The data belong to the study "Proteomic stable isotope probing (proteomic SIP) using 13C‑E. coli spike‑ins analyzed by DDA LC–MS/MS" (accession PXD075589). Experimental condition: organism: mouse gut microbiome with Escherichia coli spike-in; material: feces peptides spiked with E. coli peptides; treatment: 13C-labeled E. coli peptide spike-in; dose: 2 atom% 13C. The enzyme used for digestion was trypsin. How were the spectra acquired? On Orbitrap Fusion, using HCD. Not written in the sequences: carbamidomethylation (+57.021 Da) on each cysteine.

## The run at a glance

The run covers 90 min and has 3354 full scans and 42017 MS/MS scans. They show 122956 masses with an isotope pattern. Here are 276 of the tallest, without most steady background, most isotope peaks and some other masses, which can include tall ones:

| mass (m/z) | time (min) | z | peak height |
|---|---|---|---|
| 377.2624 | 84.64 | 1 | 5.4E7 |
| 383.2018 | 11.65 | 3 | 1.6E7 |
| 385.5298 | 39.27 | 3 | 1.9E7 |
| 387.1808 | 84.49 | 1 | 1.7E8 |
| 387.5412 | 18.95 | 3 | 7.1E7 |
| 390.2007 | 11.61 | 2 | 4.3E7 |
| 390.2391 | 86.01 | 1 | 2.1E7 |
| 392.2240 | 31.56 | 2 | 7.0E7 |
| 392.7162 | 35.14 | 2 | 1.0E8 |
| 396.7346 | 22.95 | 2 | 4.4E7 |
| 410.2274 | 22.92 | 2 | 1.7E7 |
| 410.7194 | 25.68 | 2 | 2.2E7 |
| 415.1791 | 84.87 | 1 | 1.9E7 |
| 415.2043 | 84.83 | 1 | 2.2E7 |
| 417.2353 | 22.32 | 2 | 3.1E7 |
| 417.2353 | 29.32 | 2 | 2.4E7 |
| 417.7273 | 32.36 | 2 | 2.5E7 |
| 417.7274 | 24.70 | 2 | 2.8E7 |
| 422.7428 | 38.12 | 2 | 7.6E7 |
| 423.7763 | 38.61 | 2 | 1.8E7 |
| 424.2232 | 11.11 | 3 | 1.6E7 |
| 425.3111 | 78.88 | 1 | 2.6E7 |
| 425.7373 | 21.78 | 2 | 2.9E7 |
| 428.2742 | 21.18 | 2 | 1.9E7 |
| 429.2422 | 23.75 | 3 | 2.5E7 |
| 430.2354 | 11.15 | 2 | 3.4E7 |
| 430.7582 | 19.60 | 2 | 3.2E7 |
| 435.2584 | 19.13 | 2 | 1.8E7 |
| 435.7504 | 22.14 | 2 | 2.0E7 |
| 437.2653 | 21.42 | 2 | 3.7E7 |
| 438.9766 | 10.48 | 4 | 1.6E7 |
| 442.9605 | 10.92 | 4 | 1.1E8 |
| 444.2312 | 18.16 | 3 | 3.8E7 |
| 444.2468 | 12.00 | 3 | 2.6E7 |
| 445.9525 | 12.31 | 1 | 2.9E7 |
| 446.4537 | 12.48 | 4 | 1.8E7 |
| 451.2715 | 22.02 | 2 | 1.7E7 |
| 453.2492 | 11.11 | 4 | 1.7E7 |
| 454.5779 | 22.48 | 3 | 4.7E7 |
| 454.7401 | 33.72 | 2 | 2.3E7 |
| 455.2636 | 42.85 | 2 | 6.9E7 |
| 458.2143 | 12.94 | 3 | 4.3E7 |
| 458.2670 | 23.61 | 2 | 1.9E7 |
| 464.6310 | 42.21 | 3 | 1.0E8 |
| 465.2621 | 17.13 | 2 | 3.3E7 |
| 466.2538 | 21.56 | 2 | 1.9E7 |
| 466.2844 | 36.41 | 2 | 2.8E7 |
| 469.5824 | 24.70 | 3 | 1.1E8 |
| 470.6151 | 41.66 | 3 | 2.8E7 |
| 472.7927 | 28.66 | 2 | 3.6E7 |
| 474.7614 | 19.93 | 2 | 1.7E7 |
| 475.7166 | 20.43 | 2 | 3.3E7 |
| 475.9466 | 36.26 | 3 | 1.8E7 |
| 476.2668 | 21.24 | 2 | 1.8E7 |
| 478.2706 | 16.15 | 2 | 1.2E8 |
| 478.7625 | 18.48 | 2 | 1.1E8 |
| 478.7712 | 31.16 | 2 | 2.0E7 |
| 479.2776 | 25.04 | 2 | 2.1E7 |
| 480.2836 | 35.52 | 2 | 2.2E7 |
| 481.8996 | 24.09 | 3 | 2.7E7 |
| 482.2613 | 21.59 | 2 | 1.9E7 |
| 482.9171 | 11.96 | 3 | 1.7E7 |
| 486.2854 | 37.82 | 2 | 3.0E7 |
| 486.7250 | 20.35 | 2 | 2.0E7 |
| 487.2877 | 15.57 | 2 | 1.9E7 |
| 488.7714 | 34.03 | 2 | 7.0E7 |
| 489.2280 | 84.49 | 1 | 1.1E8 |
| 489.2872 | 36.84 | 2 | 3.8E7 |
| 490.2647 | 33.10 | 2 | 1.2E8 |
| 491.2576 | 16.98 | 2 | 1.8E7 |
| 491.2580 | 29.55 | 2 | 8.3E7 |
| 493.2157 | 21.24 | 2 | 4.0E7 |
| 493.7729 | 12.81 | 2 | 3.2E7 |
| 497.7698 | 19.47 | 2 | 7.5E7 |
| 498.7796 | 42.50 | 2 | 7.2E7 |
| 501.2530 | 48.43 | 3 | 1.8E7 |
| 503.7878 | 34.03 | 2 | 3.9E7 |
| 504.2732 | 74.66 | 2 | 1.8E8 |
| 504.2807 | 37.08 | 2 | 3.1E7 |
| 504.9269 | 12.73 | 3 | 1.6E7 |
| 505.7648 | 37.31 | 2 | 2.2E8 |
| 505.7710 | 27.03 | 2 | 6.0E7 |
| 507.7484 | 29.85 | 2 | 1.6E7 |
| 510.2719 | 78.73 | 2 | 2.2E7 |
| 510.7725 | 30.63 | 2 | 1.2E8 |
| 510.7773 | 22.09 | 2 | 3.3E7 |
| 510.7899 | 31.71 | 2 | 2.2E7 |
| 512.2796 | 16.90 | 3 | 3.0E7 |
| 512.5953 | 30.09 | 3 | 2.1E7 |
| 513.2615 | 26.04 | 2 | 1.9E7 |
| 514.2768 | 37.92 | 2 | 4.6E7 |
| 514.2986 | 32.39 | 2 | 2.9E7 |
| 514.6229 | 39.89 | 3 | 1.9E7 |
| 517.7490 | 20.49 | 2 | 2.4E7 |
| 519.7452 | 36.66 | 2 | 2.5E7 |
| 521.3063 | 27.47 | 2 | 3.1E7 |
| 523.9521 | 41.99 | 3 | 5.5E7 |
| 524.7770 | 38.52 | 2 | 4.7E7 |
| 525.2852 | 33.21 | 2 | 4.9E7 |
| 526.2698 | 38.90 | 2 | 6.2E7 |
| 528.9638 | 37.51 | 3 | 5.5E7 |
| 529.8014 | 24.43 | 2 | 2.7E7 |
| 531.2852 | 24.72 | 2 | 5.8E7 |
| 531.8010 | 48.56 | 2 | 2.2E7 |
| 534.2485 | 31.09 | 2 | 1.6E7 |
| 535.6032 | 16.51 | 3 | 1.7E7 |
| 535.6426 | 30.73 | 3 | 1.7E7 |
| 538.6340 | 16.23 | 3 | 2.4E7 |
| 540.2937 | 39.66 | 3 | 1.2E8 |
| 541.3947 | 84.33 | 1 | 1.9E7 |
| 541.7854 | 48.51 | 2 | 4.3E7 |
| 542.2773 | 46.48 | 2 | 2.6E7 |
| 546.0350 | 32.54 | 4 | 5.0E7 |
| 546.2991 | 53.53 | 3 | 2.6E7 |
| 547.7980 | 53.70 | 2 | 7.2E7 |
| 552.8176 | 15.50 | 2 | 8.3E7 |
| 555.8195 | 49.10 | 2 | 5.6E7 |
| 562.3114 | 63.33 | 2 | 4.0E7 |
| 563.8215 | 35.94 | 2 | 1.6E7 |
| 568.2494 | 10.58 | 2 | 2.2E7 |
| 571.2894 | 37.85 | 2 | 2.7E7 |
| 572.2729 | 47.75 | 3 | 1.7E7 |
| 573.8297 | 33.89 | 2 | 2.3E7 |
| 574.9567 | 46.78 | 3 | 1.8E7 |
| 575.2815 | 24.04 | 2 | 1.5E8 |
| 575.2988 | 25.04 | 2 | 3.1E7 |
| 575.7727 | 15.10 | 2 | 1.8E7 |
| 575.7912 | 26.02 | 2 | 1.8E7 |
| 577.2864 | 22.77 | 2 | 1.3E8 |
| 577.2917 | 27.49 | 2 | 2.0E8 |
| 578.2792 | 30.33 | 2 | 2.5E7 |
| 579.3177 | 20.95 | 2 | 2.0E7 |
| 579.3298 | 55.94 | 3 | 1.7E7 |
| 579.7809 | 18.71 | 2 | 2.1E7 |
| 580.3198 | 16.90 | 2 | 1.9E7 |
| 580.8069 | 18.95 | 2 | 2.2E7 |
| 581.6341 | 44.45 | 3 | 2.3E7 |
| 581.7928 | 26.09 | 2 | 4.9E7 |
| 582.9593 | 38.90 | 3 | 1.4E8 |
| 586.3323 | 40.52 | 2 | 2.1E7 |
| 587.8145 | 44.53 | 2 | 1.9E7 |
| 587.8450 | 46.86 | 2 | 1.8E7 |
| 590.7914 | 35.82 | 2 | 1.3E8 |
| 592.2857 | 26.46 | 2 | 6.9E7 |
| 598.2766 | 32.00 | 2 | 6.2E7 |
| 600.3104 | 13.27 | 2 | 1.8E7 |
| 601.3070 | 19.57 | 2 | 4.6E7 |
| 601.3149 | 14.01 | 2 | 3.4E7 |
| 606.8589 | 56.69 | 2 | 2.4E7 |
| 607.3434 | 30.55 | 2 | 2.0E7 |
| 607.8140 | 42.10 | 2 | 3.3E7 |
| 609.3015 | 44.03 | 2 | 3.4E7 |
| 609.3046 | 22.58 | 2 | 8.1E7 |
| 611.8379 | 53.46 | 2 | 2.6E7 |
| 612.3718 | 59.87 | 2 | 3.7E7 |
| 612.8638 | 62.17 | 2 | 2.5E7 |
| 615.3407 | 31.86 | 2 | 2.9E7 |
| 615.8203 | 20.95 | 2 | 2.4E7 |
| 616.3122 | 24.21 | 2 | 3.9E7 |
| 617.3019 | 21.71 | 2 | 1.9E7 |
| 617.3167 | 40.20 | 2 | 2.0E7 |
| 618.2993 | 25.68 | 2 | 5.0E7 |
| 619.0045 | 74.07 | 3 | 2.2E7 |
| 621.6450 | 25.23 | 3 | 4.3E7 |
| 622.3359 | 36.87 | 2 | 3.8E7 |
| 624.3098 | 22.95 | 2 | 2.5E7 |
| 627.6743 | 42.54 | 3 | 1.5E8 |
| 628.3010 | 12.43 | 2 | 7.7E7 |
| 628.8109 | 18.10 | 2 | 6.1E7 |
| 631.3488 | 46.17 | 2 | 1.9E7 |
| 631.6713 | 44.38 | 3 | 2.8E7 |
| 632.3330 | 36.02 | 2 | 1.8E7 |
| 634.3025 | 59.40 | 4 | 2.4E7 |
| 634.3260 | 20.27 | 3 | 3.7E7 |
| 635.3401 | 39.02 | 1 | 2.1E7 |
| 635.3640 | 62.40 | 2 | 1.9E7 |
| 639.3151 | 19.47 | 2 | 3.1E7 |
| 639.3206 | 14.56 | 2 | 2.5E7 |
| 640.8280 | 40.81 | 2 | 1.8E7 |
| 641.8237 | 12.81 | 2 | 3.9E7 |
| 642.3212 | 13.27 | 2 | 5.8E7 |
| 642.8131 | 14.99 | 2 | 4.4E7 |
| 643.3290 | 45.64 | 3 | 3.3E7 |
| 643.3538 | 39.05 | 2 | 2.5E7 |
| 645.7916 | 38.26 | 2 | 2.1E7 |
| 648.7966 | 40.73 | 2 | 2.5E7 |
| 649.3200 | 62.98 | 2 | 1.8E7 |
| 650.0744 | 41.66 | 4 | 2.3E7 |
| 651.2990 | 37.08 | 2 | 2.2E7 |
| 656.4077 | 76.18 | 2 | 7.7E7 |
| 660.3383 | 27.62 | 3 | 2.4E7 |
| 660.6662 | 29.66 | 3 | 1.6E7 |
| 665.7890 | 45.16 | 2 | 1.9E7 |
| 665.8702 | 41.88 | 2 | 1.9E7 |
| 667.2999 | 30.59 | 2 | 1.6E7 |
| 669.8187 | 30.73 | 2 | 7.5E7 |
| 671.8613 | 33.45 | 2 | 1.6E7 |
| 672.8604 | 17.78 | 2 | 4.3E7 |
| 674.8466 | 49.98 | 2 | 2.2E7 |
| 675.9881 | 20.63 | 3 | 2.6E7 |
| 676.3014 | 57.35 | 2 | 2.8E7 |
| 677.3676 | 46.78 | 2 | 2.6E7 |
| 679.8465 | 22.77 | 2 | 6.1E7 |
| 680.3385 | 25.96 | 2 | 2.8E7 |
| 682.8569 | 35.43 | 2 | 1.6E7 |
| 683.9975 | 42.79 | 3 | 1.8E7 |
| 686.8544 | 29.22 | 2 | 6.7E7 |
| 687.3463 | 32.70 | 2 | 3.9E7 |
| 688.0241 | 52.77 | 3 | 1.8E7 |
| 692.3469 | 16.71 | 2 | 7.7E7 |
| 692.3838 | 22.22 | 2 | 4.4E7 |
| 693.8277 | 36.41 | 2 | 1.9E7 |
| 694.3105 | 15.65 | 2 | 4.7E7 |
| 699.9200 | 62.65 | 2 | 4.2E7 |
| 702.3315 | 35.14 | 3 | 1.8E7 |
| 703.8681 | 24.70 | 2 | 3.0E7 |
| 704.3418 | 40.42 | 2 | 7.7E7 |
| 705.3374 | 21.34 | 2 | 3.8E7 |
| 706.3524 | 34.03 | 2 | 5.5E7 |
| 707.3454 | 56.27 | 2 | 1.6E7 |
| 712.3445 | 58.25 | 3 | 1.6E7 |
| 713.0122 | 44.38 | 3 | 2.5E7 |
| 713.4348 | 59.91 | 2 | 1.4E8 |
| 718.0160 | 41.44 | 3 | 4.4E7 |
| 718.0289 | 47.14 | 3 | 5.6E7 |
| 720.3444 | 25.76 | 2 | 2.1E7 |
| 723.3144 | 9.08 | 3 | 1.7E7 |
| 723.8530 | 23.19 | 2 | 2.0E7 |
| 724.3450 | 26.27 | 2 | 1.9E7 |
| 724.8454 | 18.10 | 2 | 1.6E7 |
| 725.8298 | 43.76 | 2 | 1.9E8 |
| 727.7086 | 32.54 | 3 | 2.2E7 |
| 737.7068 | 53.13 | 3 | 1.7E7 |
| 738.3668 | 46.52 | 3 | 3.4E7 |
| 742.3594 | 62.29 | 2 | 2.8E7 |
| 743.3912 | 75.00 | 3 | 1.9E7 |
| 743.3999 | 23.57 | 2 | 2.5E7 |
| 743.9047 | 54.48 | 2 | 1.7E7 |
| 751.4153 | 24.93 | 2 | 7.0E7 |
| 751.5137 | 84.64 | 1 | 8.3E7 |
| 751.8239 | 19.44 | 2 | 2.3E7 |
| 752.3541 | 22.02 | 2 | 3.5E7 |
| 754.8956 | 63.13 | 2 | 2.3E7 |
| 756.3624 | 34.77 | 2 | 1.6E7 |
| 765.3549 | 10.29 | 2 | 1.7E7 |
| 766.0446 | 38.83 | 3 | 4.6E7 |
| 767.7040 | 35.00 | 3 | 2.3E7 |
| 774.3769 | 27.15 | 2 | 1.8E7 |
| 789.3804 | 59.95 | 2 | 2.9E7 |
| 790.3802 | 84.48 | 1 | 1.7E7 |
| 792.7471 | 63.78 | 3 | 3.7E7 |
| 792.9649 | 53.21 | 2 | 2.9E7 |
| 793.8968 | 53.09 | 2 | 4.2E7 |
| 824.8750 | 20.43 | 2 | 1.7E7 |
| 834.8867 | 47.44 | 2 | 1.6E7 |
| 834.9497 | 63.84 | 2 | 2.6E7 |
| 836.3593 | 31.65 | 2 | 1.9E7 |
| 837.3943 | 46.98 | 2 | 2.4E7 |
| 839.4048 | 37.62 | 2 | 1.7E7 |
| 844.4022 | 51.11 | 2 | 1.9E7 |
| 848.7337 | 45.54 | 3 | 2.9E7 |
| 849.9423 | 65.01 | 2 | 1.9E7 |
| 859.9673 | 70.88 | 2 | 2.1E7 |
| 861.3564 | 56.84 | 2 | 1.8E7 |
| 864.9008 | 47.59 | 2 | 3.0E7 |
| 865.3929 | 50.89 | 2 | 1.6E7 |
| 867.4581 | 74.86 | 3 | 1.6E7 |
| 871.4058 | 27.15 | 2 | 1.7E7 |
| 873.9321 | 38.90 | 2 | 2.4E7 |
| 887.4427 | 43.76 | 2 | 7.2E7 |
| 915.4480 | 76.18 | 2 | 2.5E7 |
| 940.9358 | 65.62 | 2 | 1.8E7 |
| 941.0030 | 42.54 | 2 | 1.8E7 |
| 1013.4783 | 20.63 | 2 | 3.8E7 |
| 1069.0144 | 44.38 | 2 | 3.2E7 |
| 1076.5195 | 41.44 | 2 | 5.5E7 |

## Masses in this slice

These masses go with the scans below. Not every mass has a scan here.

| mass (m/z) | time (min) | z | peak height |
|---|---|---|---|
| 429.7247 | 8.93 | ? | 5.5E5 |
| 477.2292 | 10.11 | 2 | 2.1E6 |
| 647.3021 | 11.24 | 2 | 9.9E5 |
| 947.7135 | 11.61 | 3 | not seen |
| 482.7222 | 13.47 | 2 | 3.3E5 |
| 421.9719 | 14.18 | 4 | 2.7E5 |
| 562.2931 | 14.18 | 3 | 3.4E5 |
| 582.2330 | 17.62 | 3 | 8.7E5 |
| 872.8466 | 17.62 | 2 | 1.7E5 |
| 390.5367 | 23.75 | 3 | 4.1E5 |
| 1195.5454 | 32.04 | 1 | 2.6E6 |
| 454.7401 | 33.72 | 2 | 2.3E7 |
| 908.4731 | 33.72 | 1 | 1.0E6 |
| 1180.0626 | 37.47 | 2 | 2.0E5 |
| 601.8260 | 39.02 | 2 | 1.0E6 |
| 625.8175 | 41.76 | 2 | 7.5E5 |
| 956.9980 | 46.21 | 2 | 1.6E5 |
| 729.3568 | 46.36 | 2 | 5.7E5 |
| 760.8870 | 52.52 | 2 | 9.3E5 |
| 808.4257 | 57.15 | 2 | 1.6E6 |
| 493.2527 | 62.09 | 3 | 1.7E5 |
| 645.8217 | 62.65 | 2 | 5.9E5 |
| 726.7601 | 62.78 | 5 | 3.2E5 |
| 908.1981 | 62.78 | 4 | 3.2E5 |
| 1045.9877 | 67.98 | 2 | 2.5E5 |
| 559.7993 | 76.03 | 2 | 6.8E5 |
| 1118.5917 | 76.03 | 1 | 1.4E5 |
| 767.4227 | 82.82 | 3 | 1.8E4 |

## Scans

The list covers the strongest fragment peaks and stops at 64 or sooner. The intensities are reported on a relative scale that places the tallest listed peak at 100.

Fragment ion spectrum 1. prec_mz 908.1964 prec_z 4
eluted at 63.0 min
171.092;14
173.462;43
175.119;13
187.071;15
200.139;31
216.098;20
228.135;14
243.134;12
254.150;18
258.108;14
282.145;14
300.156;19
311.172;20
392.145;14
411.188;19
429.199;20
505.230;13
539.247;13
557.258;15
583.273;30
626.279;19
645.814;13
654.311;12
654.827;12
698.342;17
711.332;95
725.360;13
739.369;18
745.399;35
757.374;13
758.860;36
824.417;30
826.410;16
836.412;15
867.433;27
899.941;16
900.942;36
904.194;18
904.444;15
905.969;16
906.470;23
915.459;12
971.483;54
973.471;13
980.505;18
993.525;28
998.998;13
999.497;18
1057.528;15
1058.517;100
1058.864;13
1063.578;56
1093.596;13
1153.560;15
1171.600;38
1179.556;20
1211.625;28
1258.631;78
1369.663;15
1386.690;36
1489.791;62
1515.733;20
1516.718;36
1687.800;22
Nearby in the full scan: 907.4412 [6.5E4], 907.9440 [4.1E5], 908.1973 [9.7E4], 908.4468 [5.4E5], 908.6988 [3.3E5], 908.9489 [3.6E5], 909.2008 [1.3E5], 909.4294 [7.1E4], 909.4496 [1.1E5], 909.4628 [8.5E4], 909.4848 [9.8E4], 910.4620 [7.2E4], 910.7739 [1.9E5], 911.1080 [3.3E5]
Marked peaks: 993.525 y9 | 1153.560 y10 | 645.814 y11^2+ | 1516.718 y13 | 758.860 y13^2+ | 915.459 y16^2+ | 1058.517 y27^3+ | 228.135 b2 | 654.827 b11^2+ | 698.342 b12^2+ | 836.412 b14^2+ | 900.942 b15^2+ | 1057.528 b18^2+ | 826.410 b21^3+ | 906.470 y16-H2O^2+ | 971.483 y17-NH3^2+ | 998.998 b17-H2O^2+ | 999.497 b17-NH3^2+ | 200.139 a2
Top hit: NINDHRPVFSQSLYELTVPEHCPTGYLVTDK (0.90)

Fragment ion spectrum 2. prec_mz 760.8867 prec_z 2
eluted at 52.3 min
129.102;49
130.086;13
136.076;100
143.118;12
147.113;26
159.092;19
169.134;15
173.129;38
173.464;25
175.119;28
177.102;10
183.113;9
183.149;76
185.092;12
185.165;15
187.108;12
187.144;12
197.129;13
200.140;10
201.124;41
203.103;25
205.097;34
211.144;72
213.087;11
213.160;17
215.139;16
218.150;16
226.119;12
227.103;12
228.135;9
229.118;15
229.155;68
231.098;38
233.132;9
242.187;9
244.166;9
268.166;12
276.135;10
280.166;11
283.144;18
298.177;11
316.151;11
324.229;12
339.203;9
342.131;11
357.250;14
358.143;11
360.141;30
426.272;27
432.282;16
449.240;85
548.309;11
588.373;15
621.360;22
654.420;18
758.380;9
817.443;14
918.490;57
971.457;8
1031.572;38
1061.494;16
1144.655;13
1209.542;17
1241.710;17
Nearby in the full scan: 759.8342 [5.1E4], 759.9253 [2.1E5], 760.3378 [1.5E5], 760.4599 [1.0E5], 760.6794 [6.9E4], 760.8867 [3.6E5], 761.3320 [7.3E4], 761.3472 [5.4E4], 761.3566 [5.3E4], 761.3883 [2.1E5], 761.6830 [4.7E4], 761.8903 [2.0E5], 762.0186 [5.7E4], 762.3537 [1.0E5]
Marked peaks: 229.155 y2 | 357.250 y3 | 654.420 y6 | 231.098 b2 | 360.141 b3 | 211.144 y2-H2O | 213.087 b2-H2O | 342.131 b3-H2O | 203.103 a2
Top hit: TEEVM(ox)FNPSLKPL (0.80)

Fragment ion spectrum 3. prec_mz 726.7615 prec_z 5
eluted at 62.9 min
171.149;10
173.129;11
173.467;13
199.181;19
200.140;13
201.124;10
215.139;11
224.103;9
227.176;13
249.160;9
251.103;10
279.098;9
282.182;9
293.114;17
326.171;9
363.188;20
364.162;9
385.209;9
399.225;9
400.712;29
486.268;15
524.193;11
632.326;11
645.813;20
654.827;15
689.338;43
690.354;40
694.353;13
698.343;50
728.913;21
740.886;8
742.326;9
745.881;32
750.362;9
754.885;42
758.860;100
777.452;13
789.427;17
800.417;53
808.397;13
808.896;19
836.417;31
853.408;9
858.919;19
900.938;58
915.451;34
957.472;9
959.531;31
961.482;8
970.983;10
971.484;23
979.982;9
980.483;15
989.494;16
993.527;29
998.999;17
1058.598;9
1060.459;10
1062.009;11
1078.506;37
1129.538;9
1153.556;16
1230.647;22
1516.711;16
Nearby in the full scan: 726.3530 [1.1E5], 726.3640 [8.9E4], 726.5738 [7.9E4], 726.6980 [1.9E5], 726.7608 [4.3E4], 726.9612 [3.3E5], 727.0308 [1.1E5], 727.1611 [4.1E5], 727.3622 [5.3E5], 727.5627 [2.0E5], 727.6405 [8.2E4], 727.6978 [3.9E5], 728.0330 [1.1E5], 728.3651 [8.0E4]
The same neutral mass as scan 1, in a different charge state and at about the same time. Recurring here: scan 1's b12^2+, b14^2+, b15^2+, y9, y10, y11^2+, y13 and y13^2+.
Marked peaks: 363.188 y3 | 993.527 y9 | 1153.556 y10 | 645.813 y11^2+ | 1516.711 y13 | 758.860 y13^2+ | 808.397 y14^2+ | 858.919 y15^2+ | 979.982 y17^2+ | 750.362 b6 | 654.827 b11^2+ | 698.343 b12^2+ | 754.885 b13^2+ | 836.417 b14^2+ | 900.938 b15^2+ | 957.472 b16^2+ | 970.983 y17-H2O^2+ | 689.338 b12-H2O^2+ | 745.881 b13-H2O^2+ | 998.999 b17-H2O^2+ | 200.140 a2 | 173.129 internal SL-CO | 201.124 internal SL | 215.139 internal LT | 293.114 internal YE | 326.171 internal VPE | 364.162 internal PEH | 524.193 internal PEHC | 808.896 y14^2+ isotope | 971.484 y17-H2O^2+ isotope | 980.483 y17^2+ isotope
Top hit: NINDHRPVFSQSLYELTVPEHCPTGYLVTDK (0.90)

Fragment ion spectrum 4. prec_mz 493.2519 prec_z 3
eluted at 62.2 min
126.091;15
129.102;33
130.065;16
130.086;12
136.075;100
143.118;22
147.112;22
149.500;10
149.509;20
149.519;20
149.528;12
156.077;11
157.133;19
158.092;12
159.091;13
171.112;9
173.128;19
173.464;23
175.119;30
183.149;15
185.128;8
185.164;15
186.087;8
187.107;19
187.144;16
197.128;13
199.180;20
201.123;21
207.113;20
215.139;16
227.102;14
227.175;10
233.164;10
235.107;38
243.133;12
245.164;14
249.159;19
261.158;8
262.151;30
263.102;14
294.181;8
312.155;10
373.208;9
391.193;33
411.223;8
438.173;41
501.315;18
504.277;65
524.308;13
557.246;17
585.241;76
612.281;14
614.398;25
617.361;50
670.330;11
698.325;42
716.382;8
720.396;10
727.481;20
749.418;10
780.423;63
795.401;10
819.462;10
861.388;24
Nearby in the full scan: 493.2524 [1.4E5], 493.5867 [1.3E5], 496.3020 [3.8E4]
Marked peaks: 175.119 y1 | 262.151 y2 | 391.193 y3 | 504.277 y4 | 617.361 y5 | 780.423 y6 | 438.173 b4 | 585.241 b5 | 698.325 b6 | 861.388 b7 | 158.092 y1-NH3 | 557.246 a5 | 670.330 a6 | 199.180 internal LL-CO | 215.139 internal LE-CO | 227.175 internal LL | 233.164 internal FL-CO | 243.133 internal LE | 261.158 internal FL | 136.075 immonium Y
Top hit: HGENFLYLLESR (0.99)

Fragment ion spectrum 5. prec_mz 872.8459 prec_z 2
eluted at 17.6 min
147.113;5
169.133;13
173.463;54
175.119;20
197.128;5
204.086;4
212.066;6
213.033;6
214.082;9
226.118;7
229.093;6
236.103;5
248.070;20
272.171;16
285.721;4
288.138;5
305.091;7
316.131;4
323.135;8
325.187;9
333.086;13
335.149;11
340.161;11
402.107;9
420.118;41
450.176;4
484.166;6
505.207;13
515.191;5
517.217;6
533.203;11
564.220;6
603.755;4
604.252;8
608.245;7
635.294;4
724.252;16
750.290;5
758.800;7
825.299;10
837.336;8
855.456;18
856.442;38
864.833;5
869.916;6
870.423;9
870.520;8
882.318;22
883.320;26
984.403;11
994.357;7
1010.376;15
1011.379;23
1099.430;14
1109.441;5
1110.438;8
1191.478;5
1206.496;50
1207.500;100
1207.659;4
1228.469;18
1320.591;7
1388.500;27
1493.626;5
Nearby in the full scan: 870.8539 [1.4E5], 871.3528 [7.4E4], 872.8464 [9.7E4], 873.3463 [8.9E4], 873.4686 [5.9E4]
Marked peaks: 175.119 y1 | 450.176 y3 | 564.220 y4 | 724.252 y5 | 837.336 y6 | 984.403 y7 | 1099.430 y8 | 1228.469 y9 | 1388.500 y10 | 758.800 y11^2+ | 229.093 b2 | 517.217 b4 | 750.290 y11-NH3^2+ | 212.066 b2-NH3 | 340.161 b3-NH3
Top hit: NNKCEDFICNCDR (0.99)

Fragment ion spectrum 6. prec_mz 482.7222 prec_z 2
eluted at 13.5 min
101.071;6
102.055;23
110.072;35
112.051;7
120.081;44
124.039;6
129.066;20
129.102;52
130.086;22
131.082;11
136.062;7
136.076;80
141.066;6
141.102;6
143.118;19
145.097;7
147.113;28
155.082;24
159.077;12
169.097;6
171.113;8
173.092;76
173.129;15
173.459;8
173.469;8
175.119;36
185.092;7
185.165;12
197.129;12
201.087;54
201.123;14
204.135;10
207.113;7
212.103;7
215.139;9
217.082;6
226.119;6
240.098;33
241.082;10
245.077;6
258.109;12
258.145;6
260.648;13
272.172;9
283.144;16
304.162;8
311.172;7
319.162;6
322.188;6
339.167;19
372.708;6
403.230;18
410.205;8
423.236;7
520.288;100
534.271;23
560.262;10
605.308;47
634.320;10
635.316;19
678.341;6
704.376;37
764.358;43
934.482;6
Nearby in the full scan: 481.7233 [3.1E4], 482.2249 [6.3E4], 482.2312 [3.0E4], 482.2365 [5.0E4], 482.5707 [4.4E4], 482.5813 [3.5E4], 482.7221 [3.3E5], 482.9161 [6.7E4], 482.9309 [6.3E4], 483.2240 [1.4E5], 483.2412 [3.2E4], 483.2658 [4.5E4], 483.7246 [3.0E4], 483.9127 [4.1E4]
Marked peaks: 175.119 y1 | 322.188 y2 | 423.236 y3 | 520.288 y4 | 260.648 y4^2+ | 635.316 y5 | 764.358 y6 | 201.087 b2 | 173.092 a2 | 102.055 immonium E | 120.081 immonium F
Top hit: AEEDPTFR (0.99)

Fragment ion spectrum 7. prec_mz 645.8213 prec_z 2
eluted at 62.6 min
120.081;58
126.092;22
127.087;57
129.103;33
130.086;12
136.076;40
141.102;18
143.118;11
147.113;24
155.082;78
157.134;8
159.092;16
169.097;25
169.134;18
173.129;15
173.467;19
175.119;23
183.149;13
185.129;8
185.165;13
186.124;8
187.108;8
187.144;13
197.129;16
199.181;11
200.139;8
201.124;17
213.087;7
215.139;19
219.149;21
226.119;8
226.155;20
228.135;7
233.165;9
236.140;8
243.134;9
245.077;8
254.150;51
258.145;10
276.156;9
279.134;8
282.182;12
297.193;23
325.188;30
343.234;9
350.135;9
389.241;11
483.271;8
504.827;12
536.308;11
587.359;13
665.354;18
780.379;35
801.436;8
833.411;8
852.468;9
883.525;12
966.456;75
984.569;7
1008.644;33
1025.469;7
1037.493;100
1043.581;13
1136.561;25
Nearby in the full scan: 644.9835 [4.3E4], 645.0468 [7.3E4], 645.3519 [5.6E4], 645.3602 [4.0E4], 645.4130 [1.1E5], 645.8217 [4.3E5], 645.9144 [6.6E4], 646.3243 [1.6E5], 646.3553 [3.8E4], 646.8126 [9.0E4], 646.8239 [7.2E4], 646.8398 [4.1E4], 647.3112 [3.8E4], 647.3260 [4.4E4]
Marked peaks: 147.113 y1 | 276.156 y2 | 389.241 y3 | 536.308 y4 | 665.354 y5 | 780.379 y6 | 966.456 y7 | 1037.493 y8 | 1136.561 y9 | 155.082 b2 | 254.150 b3 | 325.188 b4 | 129.103 y1-H2O | 130.086 y1-NH3 | 258.145 y2-H2O | 236.140 b3-H2O | 127.087 a2 | 226.155 a3 | 297.193 a4 | 169.134 internal PV-CO | 197.129 internal PV | 215.139 internal LE-CO | 243.134 internal LE | 245.077 internal DE | 120.081 immonium F | 159.092 immonium W
Top hit: GPVAWDEFLEK (0.99)

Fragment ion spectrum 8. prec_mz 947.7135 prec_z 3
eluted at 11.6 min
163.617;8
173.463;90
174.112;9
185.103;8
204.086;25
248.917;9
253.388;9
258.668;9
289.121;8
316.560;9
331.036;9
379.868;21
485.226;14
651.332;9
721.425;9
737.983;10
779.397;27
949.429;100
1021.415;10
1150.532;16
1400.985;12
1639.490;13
Marked peaks: nothing assigned
Top hit: unidentified

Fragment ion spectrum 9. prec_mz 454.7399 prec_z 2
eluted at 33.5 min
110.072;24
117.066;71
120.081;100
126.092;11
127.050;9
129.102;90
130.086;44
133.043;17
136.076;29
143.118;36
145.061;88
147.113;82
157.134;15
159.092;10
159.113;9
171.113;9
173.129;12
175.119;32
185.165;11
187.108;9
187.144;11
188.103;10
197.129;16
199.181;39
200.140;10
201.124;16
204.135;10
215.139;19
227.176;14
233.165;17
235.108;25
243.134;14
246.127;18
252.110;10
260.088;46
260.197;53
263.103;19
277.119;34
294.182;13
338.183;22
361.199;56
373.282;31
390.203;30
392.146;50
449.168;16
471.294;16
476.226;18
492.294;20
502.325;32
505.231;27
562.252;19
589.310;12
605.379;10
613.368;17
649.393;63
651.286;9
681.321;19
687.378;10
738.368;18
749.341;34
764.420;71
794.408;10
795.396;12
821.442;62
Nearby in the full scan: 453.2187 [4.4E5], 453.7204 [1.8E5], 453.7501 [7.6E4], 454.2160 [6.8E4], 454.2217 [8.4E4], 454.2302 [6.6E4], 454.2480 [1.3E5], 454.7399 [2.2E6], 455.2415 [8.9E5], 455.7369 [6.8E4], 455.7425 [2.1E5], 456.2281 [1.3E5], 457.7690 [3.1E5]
Marked peaks: 147.113 y1 | 260.197 y2 | 373.282 y3 | 502.325 y4 | 649.393 y5 | 764.420 y6 | 821.442 y7 | 145.061 b2 | 260.088 b3 | 129.102 y1-H2O | 130.086 y1-NH3 | 127.050 b2-H2O | 117.066 a2 | 199.181 internal LI-CO | 215.139 internal EL-CO | 227.176 internal LI | 235.108 internal DF-CO | 243.134 internal EL | 263.103 internal DF | 277.119 internal FE | 390.203 internal FEL | 392.146 internal DFE | 449.168 internal GDFE | 505.231 internal DFEL | 120.081 immonium F
Top hit: SGDFELIK (0.99)

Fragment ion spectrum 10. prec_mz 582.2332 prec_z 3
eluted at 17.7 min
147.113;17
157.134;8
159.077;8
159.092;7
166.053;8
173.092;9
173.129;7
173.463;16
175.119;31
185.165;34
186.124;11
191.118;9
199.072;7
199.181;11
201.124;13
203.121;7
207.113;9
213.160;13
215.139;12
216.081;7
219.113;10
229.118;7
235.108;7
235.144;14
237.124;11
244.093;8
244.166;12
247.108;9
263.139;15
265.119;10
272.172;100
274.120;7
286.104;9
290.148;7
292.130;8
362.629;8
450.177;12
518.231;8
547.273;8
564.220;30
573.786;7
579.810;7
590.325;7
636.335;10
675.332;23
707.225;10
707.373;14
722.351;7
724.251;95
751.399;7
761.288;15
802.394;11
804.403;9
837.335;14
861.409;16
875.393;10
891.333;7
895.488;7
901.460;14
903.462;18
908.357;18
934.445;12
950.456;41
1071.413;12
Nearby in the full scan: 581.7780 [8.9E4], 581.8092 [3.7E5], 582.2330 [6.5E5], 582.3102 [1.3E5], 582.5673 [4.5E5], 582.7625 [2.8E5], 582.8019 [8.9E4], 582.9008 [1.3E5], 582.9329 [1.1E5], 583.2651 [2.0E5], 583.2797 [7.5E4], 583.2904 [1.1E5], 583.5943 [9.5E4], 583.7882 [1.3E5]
Same neutral mass as scan 5, in a different charge state and at about the same time. Shared peaks include that scan's y1, y3, y4, y5 and y6.
Marked peaks: 175.119 y1 | 290.148 y2 | 450.177 y3 | 564.220 y4 | 724.251 y5 | 362.629 y5^2+ | 837.335 y6 | 761.288 b6 | 908.357 b7 | 707.225 y5-NH3 | 891.333 b7-NH3
Top hit: NNKCEDFICNCDR (0.99)

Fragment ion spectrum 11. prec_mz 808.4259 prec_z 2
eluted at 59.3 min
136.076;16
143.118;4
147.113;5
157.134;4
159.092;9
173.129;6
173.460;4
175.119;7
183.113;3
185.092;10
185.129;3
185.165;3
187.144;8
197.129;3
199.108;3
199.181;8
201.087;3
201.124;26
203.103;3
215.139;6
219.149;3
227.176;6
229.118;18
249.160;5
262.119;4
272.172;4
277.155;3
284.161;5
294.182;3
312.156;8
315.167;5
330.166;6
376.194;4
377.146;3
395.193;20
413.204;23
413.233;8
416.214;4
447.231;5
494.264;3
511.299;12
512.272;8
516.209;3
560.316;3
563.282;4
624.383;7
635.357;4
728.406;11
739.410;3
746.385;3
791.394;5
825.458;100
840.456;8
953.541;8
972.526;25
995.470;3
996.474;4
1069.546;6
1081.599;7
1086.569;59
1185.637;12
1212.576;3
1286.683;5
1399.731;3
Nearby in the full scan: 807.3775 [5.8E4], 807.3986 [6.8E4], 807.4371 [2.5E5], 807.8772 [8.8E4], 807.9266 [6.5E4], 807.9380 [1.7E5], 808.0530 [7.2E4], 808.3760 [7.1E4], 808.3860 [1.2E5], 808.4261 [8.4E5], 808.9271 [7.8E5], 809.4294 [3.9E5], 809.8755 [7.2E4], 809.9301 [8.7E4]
Marked peaks: 175.119 y1 | 376.194 y4 | 447.231 y5 | 560.316 y6 | 728.406 y8 | 825.458 y9 | 413.233 y9^2+ | 972.526 y10 | 1086.569 y11 | 1185.637 y12 | 1286.683 y13 | 229.118 b2 | 330.166 b3 | 791.394 b7 | 1069.546 y11-NH3 | 312.156 b3-H2O | 413.204 b4-H2O | 512.272 b5-H2O | 201.124 a2 | 157.134 internal AL-CO | 185.092 internal TT-H2O | 185.129 internal AL | 187.144 internal IT-CO | 197.129 internal IT-H2O | 203.103 internal TT | 215.139 internal IT | 262.119 internal NF | 315.167 internal TVN | 416.214 internal TTVN
Top hit: DITTVNFPPALASGGR (0.99)

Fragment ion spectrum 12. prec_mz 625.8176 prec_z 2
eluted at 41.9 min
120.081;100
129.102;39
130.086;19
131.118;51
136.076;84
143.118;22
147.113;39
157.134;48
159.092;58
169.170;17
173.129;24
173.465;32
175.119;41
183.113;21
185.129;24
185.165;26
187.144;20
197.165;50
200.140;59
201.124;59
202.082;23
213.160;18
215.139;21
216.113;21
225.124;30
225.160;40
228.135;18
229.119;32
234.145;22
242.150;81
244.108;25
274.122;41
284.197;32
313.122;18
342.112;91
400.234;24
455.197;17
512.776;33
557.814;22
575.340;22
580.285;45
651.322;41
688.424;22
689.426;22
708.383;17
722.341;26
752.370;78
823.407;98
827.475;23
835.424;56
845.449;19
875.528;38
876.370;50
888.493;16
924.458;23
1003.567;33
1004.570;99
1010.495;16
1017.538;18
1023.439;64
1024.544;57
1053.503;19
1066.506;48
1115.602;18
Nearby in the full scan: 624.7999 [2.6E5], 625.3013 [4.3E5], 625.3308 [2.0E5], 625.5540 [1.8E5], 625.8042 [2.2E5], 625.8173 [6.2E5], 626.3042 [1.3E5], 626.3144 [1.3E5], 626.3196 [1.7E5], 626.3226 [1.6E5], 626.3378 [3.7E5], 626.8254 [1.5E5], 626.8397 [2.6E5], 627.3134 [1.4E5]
Marked peaks: 175.119 y1 | 580.285 y6 | 651.322 y7 | 752.370 y8 | 823.407 y9 | 1066.506 y11 | 185.129 b2 | 242.150 b3 | 157.134 a2 | 202.082 internal GGS | 120.081 immonium F | 159.092 immonium W
Top hit: ALGWATAGGSGFR (0.99)

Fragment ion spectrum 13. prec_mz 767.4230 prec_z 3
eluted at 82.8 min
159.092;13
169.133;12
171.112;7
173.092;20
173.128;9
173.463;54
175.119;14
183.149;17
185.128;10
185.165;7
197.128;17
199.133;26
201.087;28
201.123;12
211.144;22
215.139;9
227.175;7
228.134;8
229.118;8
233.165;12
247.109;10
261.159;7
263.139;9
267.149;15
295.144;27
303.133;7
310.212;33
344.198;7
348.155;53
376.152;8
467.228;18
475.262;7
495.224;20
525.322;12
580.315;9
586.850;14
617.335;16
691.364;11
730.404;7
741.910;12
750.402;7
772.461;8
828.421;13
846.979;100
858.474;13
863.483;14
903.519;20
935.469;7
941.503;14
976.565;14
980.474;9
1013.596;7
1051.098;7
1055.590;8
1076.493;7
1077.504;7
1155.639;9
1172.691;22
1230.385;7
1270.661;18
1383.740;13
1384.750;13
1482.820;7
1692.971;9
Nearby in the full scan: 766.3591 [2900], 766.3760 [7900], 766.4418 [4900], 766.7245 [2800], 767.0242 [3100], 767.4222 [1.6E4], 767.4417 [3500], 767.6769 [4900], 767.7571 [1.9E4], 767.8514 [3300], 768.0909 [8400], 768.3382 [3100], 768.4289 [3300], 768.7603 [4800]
Marked peaks: 691.364 y7 | 828.421 y8 | 941.503 y9 | 1155.639 y11 | 1270.661 y12 | 1383.740 y13 | 1482.820 y14 | 741.910 y14^2+ | 846.979 y16^2+ | 903.519 y17^2+ | 201.087 b2 | 348.155 b3 | 495.224 b4 | 201.123 y4-NH3^2+ | 173.092 a2 | 467.228 a4 | 310.212 internal PLV | 1384.750 y13 isotope
Top hit: AEFFIPLVIDTLIHSGEATVK (0.99)

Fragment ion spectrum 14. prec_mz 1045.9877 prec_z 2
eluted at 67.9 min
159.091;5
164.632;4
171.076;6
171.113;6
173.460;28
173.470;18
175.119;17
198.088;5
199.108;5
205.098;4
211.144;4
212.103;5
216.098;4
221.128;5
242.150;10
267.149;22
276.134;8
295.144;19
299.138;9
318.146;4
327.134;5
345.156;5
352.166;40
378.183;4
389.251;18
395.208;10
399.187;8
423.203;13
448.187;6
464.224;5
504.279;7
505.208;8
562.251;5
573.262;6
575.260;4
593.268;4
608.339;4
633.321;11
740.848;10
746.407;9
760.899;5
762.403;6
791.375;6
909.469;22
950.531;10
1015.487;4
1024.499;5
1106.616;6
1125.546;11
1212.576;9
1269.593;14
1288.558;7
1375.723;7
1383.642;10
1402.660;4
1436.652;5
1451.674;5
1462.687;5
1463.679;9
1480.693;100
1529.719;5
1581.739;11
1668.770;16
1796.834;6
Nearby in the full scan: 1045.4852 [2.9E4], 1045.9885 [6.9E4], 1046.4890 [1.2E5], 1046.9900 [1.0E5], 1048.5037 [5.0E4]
Marked peaks: 175.119 y1 | 389.251 y3 | 504.279 y4 | 633.321 y5 | 746.407 y6 | 909.469 y7 | 1024.499 y8 | 1125.546 y9 | 1212.576 y10 | 1269.593 y11 | 1383.642 y12 | 1480.693 y13 | 740.848 y13^2+ | 1581.739 y14 | 791.375 y14^2+ | 1668.770 y15 | 1796.834 y17 | 295.144 b2 | 352.166 b3 | 423.203 b4 | 1462.687 y13-H2O | 1463.679 y13-NH3 | 593.268 b6-H2O | 267.149 a2 | 395.208 a4 | 171.113 internal TP-CO | 198.088 internal GAS-H2O | 199.108 internal TP | 205.098 internal FG | 212.103 internal PN | 216.098 internal GAS | 276.134 internal FGA
Top hit: FFGASTPNGSTDYIEDLTR (0.99)

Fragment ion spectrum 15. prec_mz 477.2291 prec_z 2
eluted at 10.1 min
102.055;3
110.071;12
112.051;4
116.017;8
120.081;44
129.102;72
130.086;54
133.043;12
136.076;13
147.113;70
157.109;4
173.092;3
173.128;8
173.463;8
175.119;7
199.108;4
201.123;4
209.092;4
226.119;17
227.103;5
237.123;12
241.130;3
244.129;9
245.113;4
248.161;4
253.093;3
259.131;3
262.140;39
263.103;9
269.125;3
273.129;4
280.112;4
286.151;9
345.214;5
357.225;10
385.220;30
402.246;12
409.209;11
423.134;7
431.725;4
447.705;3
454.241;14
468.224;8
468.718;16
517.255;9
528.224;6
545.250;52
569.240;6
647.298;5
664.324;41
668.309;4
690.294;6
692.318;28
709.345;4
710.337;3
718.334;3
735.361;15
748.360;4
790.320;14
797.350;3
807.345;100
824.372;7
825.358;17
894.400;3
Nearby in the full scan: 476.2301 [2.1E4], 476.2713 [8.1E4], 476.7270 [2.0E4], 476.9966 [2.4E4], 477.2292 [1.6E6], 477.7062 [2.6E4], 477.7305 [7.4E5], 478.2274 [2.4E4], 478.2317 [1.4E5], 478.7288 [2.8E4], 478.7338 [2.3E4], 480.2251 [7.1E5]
Marked peaks: 147.113 y1 | 262.140 y2 | 409.209 y3 | 569.240 y4 | 668.309 y5 | 797.350 y6 | 286.151 b2 | 385.220 b3 | 545.250 b4 | 273.129 b4^2+ | 692.318 b5 | 807.345 b6 | 129.102 y1-H2O | 130.086 y1-NH3 | 244.129 y2-H2O | 245.113 y2-NH3 | 269.125 b2-NH3 | 528.224 b4-NH3 | 790.320 b6-NH3 | 357.225 a3 | 517.255 a4 | 664.324 a5 | 468.224 p-H2O^2+ | 468.718 p-NH3^2+ | 263.103 internal FD | 423.134 internal CFD | 102.055 immonium E | 120.081 immonium F | 133.043 immonium C(cam)
Top hit: REVCFDK (0.99)

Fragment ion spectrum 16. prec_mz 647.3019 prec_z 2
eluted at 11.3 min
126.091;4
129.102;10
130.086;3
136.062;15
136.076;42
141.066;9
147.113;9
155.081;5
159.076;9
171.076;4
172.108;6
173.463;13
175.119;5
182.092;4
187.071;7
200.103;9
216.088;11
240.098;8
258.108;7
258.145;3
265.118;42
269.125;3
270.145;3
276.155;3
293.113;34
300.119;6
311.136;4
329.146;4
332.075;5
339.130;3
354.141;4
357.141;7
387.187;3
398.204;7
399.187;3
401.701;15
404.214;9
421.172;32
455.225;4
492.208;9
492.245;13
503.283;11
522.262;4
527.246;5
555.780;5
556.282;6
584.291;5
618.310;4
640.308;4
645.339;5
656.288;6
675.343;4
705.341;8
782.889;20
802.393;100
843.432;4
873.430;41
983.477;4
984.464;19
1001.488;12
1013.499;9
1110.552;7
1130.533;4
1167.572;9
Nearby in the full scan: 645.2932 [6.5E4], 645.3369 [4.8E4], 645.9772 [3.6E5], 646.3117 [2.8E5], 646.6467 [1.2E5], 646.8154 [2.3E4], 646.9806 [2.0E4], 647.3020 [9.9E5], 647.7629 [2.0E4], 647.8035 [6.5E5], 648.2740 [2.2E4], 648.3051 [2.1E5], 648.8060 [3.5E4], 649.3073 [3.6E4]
Marked peaks: 147.113 y1 | 276.155 y2 | 404.214 y3 | 503.283 y4 | 618.310 y5 | 705.341 y6 | 802.393 y7 | 401.701 y7^2+ | 873.430 y8 | 1001.488 y9 | 1130.533 y10 | 293.113 b2 | 421.172 b3 | 492.208 b4 | 129.102 y1-H2O | 130.086 y1-NH3 | 258.145 y2-H2O | 387.187 y3-NH3 | 983.477 y9-H2O | 984.464 y9-NH3 | 492.245 y9-H2O^2+ | 265.118 a2 | 172.108 internal QA-CO | 200.103 internal QA | 240.098 internal EQ-H2O | 258.108 internal EQ | 300.119 internal PSD | 311.136 internal EQA-H2O | 329.146 internal EQA | 399.187 internal PSDV | 527.246 internal PSDVQ | 656.288 internal PSDVQQ(deam) | 136.076 immonium Y
Top hit: YEQAPSDVQQ(deam)K (0.98)

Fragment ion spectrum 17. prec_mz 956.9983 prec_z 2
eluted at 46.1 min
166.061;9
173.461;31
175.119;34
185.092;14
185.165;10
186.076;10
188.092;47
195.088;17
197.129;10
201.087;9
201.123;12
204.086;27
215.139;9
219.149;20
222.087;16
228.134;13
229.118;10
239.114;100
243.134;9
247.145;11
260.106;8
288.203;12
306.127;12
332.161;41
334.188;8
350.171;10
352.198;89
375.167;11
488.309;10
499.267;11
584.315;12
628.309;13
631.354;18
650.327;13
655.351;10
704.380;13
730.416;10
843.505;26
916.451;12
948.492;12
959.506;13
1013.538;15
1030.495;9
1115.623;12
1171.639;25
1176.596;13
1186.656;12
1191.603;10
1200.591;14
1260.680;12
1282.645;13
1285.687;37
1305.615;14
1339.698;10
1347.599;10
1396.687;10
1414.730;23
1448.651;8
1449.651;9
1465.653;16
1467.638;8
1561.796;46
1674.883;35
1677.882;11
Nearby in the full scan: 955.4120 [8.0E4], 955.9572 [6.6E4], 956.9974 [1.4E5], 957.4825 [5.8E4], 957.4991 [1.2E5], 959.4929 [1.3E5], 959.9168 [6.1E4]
Marked peaks: 175.119 y1 | 631.354 y6 | 730.416 y7 | 843.505 y8 | 1171.639 y12 | 1285.687 y13 | 1414.730 y14 | 1561.796 y15 | 1674.883 y16 | 239.114 b2 | 352.198 b3 | 499.267 b4 | 628.309 b5 | 1282.645 b12 | 334.188 b3-H2O | 948.492 p-NH3^2+ | 201.123 internal TV | 228.134 internal VAG | 229.118 internal DL
Top hit: THLFENGGVDLVAGQTVR (0.99)

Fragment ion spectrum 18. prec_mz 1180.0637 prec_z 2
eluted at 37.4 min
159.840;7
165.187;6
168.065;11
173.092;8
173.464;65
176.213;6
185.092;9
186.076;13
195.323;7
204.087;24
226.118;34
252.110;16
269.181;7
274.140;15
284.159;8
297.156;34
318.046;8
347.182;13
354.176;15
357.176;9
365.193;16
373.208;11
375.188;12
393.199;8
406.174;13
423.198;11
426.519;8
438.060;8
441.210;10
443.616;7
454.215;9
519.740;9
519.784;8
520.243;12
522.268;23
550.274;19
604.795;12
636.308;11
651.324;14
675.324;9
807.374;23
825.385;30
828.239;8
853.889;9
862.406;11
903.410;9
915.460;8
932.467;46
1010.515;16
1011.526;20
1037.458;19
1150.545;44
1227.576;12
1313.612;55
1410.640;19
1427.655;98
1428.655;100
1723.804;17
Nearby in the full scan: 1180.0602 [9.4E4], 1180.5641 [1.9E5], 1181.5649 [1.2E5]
Marked peaks: 393.199 y4 | 932.467 y10 | 252.110 b2 | 365.193 b3 | 550.274 b5 | 651.324 b6 | 825.385 b8 | 1037.458 b10 | 1150.545 b11 | 1313.612 b12 | 1427.655 b13 | 1723.804 b16 | 862.406 b16^2+ | 173.092 y2-H2O | 274.140 y3-H2O | 375.188 y4-H2O | 347.182 b3-H2O | 807.374 b8-H2O | 1410.640 b13-NH3 | 853.889 b16-NH3^2+ | 185.092 internal SP | 226.118 internal PQ | 297.156 internal PQA | 354.176 internal PQAG | 373.208 internal VTTA | 441.210 internal PQAGS | 1428.655 b13 isotope
Top hit: HNIGQTSSPDIYNPQAGSVTTAT (0.99)

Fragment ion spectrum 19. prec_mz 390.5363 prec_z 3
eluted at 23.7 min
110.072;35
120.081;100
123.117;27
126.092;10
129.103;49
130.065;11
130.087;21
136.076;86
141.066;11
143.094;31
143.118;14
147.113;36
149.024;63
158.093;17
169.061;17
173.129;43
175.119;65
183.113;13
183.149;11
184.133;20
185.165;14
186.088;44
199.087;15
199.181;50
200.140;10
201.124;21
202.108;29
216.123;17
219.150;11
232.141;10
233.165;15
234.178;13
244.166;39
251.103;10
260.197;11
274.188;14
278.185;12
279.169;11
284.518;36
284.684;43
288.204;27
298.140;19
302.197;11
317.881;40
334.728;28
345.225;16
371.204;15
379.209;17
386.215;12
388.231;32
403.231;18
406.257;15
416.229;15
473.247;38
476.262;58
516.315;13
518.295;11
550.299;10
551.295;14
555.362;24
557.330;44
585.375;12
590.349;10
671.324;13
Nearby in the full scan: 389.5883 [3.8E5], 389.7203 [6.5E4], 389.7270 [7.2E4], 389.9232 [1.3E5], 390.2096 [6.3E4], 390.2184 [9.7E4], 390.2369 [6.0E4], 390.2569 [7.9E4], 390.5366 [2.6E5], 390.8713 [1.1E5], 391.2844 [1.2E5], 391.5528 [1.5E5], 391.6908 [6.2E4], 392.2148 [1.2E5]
Marked peaks: nothing assigned
Top hit: no reliable match

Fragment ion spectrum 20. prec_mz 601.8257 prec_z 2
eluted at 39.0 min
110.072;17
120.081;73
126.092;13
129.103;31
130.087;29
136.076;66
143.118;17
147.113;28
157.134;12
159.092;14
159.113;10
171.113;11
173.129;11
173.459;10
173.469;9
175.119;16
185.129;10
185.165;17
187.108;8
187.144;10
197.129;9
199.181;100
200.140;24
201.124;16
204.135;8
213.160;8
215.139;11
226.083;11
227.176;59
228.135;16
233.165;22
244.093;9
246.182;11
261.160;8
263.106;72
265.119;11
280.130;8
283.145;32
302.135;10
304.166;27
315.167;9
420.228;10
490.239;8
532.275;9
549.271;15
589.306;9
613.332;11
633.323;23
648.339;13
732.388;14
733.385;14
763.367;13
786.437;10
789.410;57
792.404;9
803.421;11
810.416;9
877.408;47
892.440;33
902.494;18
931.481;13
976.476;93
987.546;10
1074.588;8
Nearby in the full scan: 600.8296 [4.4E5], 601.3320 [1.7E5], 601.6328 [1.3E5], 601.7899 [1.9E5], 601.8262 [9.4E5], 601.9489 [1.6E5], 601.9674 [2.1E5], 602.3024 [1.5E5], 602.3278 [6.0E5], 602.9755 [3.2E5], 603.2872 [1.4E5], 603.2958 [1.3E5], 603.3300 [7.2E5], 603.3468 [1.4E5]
Marked peaks: 147.113 y1 | 420.228 y3 | 549.271 y4 | 648.339 y5 | 763.367 y6 | 877.408 y7 | 976.476 y8 | 227.176 b2 | 129.103 y1-H2O | 130.087 y1-NH3 | 199.181 a2
Top hit: LIVNDVECLK (0.99)

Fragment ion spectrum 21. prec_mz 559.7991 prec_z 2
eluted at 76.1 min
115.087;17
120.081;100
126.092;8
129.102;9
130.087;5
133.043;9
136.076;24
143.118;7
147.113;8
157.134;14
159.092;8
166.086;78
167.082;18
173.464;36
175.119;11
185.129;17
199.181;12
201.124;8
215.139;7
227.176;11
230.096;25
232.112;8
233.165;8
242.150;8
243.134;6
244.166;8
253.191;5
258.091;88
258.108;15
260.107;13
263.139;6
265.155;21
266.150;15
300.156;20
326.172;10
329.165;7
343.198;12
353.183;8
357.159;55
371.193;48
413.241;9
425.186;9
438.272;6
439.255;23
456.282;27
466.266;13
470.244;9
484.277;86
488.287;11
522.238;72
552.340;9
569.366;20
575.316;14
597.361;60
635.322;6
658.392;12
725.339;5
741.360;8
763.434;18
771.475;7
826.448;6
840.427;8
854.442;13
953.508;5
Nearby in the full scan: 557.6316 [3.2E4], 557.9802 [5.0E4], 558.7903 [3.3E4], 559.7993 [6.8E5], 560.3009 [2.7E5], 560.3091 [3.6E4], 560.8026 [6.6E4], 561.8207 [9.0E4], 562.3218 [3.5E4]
Marked peaks: 166.086 y1 | 265.155 y2 | 425.186 y3 | 522.238 y4 | 635.322 y5 | 185.129 b2 | 242.150 b3 | 371.193 b4 | 484.277 b5 | 597.361 b6 | 854.442 b8 | 953.508 b9 | 353.183 b4-H2O | 466.266 b5-H2O | 157.134 a2 | 343.198 a4 | 456.282 a5 | 569.366 a6 | 826.448 a8 | 199.181 internal LL-CO | 215.139 internal EL-CO | 227.176 internal LL | 230.096 internal PC-CO | 232.112 internal CV-CO | 243.134 internal EL | 258.091 internal PC | 258.108 internal AGE | 260.107 internal CV | 300.156 internal GEL | 357.159 internal PCV | 413.241 internal GELL | 470.244 internal LPCV | 120.081 immonium F | 133.043 immonium C(cam)
Top hit: IAGELLPCVF (0.99)

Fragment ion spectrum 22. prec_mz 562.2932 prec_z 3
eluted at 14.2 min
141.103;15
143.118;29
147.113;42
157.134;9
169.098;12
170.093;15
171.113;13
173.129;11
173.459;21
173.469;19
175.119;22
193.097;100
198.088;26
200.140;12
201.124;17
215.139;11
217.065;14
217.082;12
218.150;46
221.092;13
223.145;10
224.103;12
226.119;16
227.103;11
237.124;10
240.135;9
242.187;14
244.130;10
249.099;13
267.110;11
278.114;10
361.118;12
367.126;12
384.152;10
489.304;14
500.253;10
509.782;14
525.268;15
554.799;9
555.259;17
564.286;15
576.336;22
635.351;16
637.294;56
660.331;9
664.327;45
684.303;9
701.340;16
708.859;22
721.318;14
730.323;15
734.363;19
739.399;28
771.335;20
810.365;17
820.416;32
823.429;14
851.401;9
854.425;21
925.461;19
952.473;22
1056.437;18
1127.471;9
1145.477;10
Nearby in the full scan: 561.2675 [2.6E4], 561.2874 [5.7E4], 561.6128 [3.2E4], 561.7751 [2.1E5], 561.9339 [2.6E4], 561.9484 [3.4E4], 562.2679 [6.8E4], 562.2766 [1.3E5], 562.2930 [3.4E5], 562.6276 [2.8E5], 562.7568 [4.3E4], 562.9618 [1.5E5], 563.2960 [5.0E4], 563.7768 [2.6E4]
Marked peaks: 147.113 y1 | 218.150 y2 | 810.365 y7 | 637.294 y12^2+ | 701.340 y13^2+ | 171.113 b2 | 734.363 b14^2+ | 200.140 y2-H2O | 201.124 y2-NH3 | 143.118 a2 | 226.119 internal PGA
Top hit: GIIKPGATHSNEFDAK (0.90)

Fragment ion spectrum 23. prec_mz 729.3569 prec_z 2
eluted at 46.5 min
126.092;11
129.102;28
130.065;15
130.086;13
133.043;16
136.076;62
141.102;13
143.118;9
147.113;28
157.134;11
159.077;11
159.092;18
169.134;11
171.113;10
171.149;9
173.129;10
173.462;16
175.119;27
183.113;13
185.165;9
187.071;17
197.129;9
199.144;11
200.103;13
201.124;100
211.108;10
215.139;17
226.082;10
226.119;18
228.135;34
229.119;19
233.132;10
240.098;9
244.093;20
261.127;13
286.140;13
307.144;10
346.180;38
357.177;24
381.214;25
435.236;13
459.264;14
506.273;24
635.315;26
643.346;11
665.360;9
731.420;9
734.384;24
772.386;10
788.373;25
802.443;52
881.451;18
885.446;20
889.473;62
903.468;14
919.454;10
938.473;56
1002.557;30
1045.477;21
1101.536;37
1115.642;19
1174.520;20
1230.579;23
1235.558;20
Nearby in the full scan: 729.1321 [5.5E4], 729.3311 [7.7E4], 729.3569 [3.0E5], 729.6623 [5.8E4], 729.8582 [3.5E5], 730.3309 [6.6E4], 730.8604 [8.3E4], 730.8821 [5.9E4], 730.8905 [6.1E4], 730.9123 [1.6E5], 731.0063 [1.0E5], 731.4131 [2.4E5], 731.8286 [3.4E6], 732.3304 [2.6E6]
Marked peaks: 175.119 y1 | 435.236 y3 | 506.273 y4 | 635.315 y5 | 734.384 y6 | 881.451 y7 | 938.473 y8 | 1101.536 y9 | 1230.579 y10 | 228.135 b2 | 357.177 b3 | 211.108 b2-NH3 | 136.076 immonium Y
Top hit: INEYGFVEAPYR (0.99)

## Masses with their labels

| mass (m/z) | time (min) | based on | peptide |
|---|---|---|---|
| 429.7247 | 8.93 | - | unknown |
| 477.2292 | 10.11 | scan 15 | REVCFDK |
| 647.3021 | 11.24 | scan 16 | YEQAPSDVQQ(deam)K |
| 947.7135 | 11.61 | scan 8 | unknown |
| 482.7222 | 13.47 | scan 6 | AEEDPTFR |
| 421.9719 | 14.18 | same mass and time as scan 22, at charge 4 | GIIKPGATHSNEFDAK |
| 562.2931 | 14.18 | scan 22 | GIIKPGATHSNEFDAK |
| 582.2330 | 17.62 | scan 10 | NNKCEDFICNCDR |
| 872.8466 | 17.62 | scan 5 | NNKCEDFICNCDR |
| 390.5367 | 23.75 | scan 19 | unknown |
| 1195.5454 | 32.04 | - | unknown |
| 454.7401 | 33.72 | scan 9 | SGDFELIK |
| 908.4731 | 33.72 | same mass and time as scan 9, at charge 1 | SGDFELIK |
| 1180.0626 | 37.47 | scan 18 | HNIGQTSSPDIYNPQAGSVTTAT |
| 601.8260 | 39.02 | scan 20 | LIVNDVECLK |
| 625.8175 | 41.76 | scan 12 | ALGWATAGGSGFR |
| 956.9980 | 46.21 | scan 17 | THLFENGGVDLVAGQTVR |
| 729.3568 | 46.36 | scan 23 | INEYGFVEAPYR |
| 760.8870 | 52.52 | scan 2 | TEEVM(ox)FNPSLKPL (uncertain) |
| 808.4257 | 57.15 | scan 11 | DITTVNFPPALASGGR |
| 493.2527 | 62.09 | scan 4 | HGENFLYLLESR |
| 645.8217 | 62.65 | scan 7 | GPVAWDEFLEK |
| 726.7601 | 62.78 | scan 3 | NINDHRPVFSQSLYELTVPEHCPTGYLVTDK |
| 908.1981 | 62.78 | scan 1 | NINDHRPVFSQSLYELTVPEHCPTGYLVTDK |
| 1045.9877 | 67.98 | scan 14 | FFGASTPNGSTDYIEDLTR |
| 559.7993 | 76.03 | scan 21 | IAGELLPCVF |
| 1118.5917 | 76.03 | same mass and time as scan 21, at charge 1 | IAGELLPCVF |
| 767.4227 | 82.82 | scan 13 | AEFFIPLVIDTLIHSGEATVK |